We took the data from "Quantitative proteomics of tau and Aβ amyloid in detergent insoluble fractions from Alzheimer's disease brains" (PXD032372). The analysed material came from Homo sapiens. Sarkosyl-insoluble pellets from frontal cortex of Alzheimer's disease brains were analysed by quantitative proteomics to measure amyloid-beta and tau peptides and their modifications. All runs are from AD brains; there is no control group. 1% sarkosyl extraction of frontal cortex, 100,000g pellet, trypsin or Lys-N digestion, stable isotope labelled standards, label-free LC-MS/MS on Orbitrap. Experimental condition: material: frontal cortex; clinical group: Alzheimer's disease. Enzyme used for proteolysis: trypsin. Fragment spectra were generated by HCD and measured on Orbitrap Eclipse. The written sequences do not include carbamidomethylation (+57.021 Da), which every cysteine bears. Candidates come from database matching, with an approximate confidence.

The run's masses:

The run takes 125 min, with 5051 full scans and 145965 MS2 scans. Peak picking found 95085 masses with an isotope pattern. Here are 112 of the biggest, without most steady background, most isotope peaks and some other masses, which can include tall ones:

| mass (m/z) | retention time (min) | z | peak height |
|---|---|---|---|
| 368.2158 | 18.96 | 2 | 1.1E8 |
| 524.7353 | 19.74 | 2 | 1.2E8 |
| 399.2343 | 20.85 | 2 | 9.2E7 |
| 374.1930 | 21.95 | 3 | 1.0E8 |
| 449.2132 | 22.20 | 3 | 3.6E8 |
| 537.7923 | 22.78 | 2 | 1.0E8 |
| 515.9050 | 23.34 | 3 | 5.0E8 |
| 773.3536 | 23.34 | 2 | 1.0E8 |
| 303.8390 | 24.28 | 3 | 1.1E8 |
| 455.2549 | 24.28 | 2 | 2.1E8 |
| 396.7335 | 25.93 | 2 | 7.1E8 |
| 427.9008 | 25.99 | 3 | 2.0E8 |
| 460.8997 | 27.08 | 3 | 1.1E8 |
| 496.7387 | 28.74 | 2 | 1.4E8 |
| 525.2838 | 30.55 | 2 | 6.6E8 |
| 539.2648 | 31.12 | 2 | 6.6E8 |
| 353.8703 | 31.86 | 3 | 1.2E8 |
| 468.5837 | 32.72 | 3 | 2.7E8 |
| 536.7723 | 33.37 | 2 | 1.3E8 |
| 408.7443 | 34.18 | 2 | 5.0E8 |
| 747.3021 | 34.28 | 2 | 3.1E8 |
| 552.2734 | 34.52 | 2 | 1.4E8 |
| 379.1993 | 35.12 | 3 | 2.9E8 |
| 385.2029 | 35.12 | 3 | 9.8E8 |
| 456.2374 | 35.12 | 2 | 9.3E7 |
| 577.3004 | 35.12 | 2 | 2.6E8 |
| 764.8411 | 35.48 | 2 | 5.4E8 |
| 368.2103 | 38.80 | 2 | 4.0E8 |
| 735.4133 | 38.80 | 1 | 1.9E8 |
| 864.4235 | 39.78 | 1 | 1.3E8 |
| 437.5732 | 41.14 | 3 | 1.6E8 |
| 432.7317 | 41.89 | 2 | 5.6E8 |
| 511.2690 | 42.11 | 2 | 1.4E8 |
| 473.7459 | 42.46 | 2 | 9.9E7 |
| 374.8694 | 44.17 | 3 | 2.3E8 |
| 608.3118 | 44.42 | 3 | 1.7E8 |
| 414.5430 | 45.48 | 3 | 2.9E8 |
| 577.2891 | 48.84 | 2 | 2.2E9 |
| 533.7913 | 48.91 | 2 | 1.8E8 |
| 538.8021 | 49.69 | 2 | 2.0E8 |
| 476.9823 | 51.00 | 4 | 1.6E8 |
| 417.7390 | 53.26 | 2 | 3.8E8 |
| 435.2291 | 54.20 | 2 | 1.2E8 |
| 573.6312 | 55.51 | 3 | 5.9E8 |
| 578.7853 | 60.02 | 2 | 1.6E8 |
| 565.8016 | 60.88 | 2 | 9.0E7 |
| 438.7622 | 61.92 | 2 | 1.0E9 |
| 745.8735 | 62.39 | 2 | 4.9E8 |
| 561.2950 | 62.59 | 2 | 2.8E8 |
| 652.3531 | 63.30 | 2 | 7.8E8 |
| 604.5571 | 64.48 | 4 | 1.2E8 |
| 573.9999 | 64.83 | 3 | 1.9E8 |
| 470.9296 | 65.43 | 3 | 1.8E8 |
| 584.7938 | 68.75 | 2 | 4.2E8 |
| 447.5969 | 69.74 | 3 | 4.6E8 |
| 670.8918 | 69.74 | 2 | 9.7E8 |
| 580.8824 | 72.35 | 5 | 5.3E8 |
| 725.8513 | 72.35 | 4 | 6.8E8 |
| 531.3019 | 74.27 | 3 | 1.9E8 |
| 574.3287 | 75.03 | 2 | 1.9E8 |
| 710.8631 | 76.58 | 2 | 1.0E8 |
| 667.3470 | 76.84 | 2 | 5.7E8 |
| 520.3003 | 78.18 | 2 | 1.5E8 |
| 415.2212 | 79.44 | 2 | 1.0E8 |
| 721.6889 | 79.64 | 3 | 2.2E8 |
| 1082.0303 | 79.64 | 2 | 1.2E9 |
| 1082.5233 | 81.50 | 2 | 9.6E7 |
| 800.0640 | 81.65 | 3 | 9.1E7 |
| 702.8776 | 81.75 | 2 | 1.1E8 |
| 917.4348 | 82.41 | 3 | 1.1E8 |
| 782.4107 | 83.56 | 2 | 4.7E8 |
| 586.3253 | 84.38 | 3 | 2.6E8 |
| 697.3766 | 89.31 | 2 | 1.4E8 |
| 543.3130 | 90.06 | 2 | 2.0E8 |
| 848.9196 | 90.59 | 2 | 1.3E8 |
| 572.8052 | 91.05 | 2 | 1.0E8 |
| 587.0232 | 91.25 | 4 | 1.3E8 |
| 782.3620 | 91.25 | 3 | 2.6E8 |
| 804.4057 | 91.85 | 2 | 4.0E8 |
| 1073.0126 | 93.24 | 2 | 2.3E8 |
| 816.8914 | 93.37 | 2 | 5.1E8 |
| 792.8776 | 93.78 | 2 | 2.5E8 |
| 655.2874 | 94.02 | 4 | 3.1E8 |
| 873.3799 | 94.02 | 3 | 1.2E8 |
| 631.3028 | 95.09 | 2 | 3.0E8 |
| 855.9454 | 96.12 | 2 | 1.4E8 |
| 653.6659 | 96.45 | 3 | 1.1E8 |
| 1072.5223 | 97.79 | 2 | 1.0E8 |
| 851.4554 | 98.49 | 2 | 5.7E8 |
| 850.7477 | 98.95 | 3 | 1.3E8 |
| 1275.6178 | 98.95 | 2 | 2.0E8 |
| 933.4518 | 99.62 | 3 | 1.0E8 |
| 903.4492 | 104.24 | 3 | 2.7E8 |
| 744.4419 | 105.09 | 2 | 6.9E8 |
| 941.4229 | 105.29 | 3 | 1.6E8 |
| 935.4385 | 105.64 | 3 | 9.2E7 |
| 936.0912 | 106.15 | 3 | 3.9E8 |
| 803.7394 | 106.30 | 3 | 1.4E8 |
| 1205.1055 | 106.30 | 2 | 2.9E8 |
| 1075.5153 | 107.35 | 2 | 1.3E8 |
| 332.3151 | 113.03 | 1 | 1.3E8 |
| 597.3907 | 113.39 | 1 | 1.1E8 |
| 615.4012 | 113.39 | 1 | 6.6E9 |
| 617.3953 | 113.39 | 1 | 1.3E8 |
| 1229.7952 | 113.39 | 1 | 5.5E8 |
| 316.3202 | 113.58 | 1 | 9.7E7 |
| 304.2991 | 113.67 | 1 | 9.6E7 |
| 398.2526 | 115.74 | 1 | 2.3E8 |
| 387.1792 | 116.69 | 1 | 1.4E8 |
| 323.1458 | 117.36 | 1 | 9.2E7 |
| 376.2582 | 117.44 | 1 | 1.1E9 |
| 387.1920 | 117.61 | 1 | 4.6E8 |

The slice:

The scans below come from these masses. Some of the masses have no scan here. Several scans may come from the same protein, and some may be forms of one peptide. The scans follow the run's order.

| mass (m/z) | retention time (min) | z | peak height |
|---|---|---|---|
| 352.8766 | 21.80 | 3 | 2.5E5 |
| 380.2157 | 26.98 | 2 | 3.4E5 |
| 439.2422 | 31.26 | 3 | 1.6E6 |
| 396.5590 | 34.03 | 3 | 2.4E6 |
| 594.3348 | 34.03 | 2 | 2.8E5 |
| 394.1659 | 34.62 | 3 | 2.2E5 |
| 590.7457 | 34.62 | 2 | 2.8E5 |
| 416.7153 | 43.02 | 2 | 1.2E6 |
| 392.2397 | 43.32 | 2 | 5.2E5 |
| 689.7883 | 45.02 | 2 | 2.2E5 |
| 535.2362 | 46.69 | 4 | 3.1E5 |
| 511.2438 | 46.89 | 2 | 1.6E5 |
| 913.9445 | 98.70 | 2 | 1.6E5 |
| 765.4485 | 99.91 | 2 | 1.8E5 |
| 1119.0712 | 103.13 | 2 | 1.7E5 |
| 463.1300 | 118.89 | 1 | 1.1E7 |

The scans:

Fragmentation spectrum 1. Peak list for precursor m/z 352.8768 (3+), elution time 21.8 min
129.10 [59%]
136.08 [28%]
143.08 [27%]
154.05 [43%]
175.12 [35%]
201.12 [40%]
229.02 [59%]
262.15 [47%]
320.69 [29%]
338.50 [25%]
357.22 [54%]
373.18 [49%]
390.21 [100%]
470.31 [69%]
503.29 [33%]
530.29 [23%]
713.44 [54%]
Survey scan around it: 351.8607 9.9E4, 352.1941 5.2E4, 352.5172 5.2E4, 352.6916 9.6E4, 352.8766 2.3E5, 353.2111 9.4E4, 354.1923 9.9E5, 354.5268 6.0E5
Interpreted peaks:
y1 +R 175.12
y2 +S 262.15
y3 +Q 390.21
y4 +L 503.29
y6 +PL 713.44
y6++ 357.22
y3-NH3 373.18
Top candidate: NTKPLLQSR [0.99]

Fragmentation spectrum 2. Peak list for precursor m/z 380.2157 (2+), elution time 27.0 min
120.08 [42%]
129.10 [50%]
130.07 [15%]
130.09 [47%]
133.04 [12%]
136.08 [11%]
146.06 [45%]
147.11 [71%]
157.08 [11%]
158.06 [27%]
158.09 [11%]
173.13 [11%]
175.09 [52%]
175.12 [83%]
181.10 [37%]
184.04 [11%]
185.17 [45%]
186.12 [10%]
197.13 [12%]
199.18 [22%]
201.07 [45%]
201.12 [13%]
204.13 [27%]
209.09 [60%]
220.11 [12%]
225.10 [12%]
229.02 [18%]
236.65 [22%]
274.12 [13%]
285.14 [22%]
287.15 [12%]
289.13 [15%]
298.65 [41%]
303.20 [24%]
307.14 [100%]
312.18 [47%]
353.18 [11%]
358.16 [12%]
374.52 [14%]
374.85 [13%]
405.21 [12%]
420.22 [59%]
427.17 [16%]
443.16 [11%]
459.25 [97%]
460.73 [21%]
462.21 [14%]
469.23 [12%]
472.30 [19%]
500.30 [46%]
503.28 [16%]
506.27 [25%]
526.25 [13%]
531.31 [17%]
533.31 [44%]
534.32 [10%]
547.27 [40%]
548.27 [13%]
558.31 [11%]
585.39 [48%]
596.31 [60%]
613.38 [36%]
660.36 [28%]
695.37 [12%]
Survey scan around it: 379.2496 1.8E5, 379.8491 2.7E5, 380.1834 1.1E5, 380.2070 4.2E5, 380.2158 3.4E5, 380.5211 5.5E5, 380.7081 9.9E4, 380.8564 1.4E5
Interpreted peaks:
y1 +K 147.11
y2 +G 204.13
y3 +V 303.20
y5 +ED 547.27
y6 +L 660.36
y1-H2O 129.10
y1-NH3 130.09
y2-H2O 186.12
a2 185.17
Top candidate: VLEDVGK [0.60]; or VEVEVGK [0.20]
The fragments do not clearly separate these candidates.

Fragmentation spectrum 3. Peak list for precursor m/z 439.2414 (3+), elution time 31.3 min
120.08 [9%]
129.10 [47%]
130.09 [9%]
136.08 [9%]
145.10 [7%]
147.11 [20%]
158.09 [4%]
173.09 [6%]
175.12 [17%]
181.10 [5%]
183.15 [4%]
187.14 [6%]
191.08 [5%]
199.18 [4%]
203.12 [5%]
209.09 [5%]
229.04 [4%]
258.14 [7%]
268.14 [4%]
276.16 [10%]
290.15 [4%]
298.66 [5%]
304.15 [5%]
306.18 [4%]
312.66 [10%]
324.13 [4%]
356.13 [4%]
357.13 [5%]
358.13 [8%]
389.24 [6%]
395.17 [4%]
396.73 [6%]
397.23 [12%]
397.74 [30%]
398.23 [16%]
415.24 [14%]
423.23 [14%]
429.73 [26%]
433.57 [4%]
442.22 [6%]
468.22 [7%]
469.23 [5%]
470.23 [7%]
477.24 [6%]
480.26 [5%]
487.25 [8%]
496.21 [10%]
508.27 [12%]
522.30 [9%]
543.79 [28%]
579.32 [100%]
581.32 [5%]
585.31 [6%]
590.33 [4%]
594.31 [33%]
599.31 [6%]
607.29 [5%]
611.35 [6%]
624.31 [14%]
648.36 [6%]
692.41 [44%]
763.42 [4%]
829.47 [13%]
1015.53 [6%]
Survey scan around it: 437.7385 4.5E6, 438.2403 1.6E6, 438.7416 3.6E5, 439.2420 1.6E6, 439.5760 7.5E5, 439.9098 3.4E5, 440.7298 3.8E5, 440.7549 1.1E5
Interpreted peaks:
y1 +R 175.12
y3 +TF 423.23
y4 +V 522.30
y5 +G 579.32
y6 +L 692.41
y7 +H 829.47
y7++ 415.24
y9 +GE 1015.53
y9++ 508.27
y10++ +A 543.79
y11++ +T 594.31
b5 487.25
b6 +H 624.31
b6++ 312.66
y1-NH3 158.09
y11-H2O++ 585.31
b5-NH3 470.23
b6-NH3 607.29
b6-NH3++ 304.15
TA-CO internal 145.10
TA internal 173.09
GVT internal 258.14
GEH internal 324.13
AGEH internal 395.17
imm. F 120.08
Top candidate: KTAGEHLGVTFR [0.99]

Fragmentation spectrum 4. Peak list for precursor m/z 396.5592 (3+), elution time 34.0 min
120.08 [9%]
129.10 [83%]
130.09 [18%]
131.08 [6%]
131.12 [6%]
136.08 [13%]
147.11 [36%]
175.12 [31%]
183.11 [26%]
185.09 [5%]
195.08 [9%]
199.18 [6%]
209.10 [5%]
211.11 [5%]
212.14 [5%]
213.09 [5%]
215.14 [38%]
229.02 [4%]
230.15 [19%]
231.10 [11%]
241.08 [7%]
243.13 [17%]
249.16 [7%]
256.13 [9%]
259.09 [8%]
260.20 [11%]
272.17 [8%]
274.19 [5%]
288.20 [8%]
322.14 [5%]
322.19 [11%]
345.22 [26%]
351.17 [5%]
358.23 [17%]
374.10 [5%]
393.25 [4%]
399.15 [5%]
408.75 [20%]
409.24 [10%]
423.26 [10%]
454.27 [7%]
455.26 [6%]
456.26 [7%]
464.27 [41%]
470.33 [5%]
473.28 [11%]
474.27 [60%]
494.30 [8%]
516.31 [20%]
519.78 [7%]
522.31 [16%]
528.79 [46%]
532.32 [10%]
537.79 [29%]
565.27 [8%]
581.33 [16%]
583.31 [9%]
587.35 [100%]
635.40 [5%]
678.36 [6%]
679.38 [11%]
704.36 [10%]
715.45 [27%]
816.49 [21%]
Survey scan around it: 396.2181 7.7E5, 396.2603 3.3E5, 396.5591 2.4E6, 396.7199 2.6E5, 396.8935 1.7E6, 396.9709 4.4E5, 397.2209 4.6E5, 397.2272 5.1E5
Interpreted peaks:
y1 +R 175.12
y2 +V 274.19
y3 +A 345.22
y4 +E 474.27
y5 +L 587.35
y6 +K 715.45
y6++ 358.23
y7 +T 816.49
y7++ 408.75
y8++ +E 473.28
y9++ +E 537.79
b2 +LE 243.13
y4-H2O 456.26
y8-H2O++ 464.27
y9-H2O++ 528.79
b5-H2O 583.31
a2 215.14
TK-H2O internal 212.14
ET-H2O internal 213.09
TK internal 230.15
ET internal 231.10
EE-H2O internal 241.08
EE internal 259.09
Top candidate: LEETKLEAVR [0.99]

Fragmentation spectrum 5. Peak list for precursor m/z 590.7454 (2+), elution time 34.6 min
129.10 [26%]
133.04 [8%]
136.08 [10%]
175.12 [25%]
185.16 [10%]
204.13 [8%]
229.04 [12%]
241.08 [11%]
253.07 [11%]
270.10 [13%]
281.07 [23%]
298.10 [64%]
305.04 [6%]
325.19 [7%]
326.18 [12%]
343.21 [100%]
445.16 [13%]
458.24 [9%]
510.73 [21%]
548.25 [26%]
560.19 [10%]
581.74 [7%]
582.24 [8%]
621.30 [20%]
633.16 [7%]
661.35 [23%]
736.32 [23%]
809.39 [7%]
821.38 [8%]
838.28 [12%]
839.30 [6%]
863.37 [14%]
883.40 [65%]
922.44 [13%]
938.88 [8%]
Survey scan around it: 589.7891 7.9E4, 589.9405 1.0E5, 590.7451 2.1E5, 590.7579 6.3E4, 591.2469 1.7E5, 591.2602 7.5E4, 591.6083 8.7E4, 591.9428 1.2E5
Interpreted peaks:
y1 +R 175.12
y3 +PA 343.21
y5 +YD 621.30
y6 +D 736.32
y7 +F 883.40
y8++ +H 510.73
b2 +CH 298.10
b3 +F 445.16
b4 +D 560.19
b6 +YD 838.28
y3-NH3 326.18
a1 133.04
a2 270.10
parent-H2O++ 581.74
parent-NH3++ 582.24
imm. Y 136.08
Top candidate: CHFDYDPAR [0.99]

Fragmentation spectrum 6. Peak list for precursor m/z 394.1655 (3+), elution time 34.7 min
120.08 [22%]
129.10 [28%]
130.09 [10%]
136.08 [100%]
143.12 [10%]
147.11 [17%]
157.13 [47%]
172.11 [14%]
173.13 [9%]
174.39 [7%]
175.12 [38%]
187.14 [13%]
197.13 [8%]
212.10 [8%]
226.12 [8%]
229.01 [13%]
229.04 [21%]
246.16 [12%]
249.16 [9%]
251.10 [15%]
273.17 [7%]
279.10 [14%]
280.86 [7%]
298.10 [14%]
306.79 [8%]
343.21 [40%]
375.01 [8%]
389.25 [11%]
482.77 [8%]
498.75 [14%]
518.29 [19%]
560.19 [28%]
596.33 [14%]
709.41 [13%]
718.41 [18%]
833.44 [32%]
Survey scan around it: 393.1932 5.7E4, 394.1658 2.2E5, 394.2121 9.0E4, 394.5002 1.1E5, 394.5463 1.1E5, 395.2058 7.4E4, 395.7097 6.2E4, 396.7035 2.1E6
The same neutral mass as scan 5, in a different charge state and at about the same time. The peaks in common include scan 5's b2, b4, y1 and y3.
Interpreted peaks:
y1 +R 175.12
y2 +A 246.16
y3 +P 343.21
y3++ 172.11
b2 +CH 298.10
b4 +FD 560.19
DY-CO internal 251.10
DY internal 279.10
imm. F 120.08
imm. Y 136.08
Top candidate: CHFDYDPAR [0.98]

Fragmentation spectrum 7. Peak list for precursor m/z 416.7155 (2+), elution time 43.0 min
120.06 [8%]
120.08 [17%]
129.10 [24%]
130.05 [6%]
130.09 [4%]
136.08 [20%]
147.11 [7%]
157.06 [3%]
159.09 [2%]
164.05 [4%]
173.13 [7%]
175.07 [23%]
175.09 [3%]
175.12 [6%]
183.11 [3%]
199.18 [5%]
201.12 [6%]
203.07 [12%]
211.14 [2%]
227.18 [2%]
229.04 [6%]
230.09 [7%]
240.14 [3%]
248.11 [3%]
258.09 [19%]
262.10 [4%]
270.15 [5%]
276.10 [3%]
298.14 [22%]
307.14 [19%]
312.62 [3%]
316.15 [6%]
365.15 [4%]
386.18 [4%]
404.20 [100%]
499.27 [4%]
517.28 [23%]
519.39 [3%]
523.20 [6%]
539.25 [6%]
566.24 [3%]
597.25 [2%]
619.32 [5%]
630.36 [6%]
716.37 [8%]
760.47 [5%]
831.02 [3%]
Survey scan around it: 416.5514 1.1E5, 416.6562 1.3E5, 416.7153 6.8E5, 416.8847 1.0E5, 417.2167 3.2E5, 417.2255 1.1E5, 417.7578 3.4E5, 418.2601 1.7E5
Interpreted peaks:
y1 +K 147.11
y2 +C 307.14
y3 +P 404.20
y4 +I 517.28
y5 +L 630.36
b2 +DS 203.07
b3 +L 316.15
y1-H2O 129.10
y1-NH3 130.09
y3-H2O 386.18
b3-H2O 298.14
a2 175.07
SL-CO internal 173.13
SL-H2O internal 183.11
LI-CO internal 199.18
SL internal 201.12
IP internal 211.14
LI internal 227.18
PC-CO internal 230.09
PC internal 258.09
Top candidate: DSLIPCK [0.98]

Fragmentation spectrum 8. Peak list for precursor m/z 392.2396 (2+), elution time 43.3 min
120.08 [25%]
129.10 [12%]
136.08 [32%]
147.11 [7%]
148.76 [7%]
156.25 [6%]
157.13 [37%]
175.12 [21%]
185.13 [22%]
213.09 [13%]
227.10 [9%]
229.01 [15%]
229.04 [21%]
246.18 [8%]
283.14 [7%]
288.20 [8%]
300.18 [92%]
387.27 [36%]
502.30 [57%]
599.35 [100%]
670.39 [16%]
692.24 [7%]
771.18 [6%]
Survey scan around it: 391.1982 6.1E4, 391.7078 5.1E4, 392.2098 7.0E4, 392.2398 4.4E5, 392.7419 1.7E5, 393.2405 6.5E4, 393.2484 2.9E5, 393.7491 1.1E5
Interpreted peaks:
y1 +R 175.12
y2 +L 288.20
y3 +V 387.27
y4 +D 502.30
y5 +P 599.35
y5++ 300.18
y6 +A 670.39
b2 +IA 185.13
a2 157.13
PD internal 213.09
Top candidate: IAPDVLR [0.98]

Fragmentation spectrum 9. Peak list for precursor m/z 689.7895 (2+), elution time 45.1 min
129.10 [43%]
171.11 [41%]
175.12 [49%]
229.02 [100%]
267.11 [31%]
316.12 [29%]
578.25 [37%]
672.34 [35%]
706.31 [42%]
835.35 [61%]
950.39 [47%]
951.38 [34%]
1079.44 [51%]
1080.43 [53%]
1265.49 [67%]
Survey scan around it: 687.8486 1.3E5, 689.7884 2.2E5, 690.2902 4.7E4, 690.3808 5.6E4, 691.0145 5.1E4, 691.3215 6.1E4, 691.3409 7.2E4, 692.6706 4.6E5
Interpreted peaks:
y1 +R 175.12
y4 +GWC 578.25
y5 +Q 706.31
y6 +E 835.35
y7 +D 950.39
y8 +E 1079.44
y10 +GE 1265.49
b2 +LG 171.11
GEE internal 316.12
y8 iso1 1080.43
Top candidate: LGEEDEQGWCR [0.99]

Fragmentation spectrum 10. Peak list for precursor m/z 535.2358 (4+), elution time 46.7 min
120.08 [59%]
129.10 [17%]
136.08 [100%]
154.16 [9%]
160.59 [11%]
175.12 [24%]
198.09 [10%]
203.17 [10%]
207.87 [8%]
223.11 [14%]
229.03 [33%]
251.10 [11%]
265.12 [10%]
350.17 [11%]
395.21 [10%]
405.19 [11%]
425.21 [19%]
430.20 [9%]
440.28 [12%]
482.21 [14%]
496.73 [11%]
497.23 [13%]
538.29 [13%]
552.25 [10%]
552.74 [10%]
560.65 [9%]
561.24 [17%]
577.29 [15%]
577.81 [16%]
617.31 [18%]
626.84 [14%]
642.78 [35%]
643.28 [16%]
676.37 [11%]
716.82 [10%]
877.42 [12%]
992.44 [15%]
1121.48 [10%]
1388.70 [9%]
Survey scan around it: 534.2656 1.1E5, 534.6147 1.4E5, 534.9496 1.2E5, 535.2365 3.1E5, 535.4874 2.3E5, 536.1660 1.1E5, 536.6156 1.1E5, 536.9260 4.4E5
Interpreted peaks:
y1 +R 175.12
y3 +SY 425.21
y4 +L 538.29
y7 +SDH 877.42
y8 +D 992.44
y8++ 496.73
y9 +E 1121.48
y9++ 561.24
y10++ +Y 642.78
b4 482.21
y9-H2O++ 552.25
y9-NH3++ 552.74
b2-H2O 198.09
SY-CO internal 223.11
SY internal 251.10
imm. F 120.08
imm. Y 136.08
Top candidate: SQHEPQFYEDSDHLSYR [0.99]

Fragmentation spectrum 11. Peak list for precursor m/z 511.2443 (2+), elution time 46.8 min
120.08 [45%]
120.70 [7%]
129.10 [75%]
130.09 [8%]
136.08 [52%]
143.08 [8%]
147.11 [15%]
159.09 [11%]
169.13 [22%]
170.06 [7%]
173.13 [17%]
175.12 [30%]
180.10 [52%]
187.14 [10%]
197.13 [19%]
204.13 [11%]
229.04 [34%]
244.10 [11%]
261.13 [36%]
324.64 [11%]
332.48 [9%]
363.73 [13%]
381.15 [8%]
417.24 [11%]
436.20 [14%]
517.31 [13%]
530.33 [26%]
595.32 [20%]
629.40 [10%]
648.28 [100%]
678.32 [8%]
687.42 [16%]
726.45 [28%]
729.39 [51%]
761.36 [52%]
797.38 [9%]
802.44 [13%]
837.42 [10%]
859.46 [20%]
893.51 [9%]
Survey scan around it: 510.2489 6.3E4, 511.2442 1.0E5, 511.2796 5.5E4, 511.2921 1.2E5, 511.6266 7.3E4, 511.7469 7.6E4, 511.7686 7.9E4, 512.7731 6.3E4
Interpreted peaks:
y1 +R 175.12
y3 +TC 436.20
y5 +PD 648.28
y5++ 324.64
y6 +L 761.36
b2 +LM[+15.9949] 261.13
b2-CH4SO 197.13
Top candidate: LM[+15.9949]LPDTCR [0.98]
Apparently also in the isolation window: DQHPSKIPVIIER (3+), giving b3 381.15, y3 417.24, y4 530.33, y5 629.40, y6 726.45

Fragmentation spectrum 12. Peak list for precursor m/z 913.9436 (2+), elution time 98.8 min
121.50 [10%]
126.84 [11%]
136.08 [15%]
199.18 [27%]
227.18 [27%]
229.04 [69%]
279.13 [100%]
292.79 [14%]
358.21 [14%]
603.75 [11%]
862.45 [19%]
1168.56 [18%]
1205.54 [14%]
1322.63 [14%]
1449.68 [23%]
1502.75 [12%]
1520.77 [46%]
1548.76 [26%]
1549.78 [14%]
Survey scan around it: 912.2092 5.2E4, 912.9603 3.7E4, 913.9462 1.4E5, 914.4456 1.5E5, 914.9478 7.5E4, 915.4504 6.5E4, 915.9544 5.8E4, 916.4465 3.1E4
Interpreted peaks:
y2 +PY 279.13
y10 1168.56
b2 +LI 227.18
b3 +M 358.21
b12 1449.68
b13 +V 1548.76
a2 199.18
a13 1520.77
imm. Y 136.08
Top candidate: LIMWDPDRYGTTVPY [0.90]

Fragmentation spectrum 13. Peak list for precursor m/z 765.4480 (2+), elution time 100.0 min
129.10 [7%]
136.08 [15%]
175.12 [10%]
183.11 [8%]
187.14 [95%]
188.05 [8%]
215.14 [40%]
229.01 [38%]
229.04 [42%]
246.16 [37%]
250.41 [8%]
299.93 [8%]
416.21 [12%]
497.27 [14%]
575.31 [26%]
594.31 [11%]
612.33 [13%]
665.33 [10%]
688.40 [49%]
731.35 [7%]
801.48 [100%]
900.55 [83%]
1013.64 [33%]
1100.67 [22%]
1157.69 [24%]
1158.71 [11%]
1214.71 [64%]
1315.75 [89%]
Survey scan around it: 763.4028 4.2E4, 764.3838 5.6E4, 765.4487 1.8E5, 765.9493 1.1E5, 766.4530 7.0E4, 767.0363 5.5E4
Interpreted peaks:
y1 +R 175.12
y2 +A 246.16
y5 +TLD 575.31
y6 +L 688.40
y7 +L 801.48
y8 +V 900.55
y9 +L 1013.64
y10 +S 1100.67
y11 +G 1157.69
y12 +G 1214.71
y13 +T 1315.75
b2 +TL 215.14
b7-H2O 612.33
a2 187.14
Top candidate: TLTGGSLVLLTLDAR [0.99]

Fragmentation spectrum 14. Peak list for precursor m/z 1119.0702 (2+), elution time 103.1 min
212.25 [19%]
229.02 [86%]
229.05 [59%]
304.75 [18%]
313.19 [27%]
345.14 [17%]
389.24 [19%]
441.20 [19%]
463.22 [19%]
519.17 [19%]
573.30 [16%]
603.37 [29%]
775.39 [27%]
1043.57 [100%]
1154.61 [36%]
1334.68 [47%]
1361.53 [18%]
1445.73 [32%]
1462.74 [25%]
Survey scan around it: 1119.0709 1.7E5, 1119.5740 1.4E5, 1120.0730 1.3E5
Interpreted peaks:
y3 +LEK 389.24
y5 +TI 603.37
y9 1043.57
y11 +YQ 1334.68
y12 +Q 1462.74
b3 +AIQ 313.19
b7 775.39
y10-NH3 1154.61
y12-NH3 1445.73
QTD internal 345.14
PDLD internal 441.20
TDFV internal 463.22
Top candidate: AIQTDFVQYQPDLDTILEK [0.90]

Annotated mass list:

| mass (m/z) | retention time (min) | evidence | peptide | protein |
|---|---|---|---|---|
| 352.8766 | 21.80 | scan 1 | NTKPLLQSR | AP3B2 (or a close relative) |
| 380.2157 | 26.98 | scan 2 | VLEDVGK (uncertain) | PACSIN1, if the peptide is right |
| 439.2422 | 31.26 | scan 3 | KTAGEHLGVTFR | MPP2 |
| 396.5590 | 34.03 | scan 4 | LEETKLEAVR | MPP2 |
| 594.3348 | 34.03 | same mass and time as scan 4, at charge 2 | LEETKLEAVR | MPP2 |
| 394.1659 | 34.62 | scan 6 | CHFDYDPAR | MPP2 |
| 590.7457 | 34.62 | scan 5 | CHFDYDPAR | MPP2 |
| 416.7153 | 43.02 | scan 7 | DSLIPCK | MPP2 |
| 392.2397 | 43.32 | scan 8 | IAPDVLR | AP3B2 (or a close relative) |
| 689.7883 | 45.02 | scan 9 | LGEEDEQGWCR | PACSIN1 |
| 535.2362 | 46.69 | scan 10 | SQHEPQFYEDSDHLSYR | RIMS2 |
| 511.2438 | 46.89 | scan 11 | LM[+15.9949]LPDTCR | AP3B2 |
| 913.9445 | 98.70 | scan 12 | LIMWDPDRYGTTVPY | MPP2 |
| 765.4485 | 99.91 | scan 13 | TLTGGSLVLLTLDAR | AP3B2 |
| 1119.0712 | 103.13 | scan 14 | AIQTDFVQYQPDLDTILEK | SNPH |
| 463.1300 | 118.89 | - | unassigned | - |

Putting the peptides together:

- Scans 1, 8, 11 and 13: 4 peptides of AP-3 complex subunit beta-2 (AP3B2, Q13367). These scans cover residues 308-316, 518-524, 999-1006 and 1038-1052 of its 1082 residues. 2 of the peptides could also come from a close relative.
- Scans 3, 4, 5, 6, 7 and 12: 5 peptides of MAGUK p55 subfamily member 2 (MPP2, Q14168). These scans cover residues 79-88, 169-180, 256-271 and 394-408 of its 576 residues.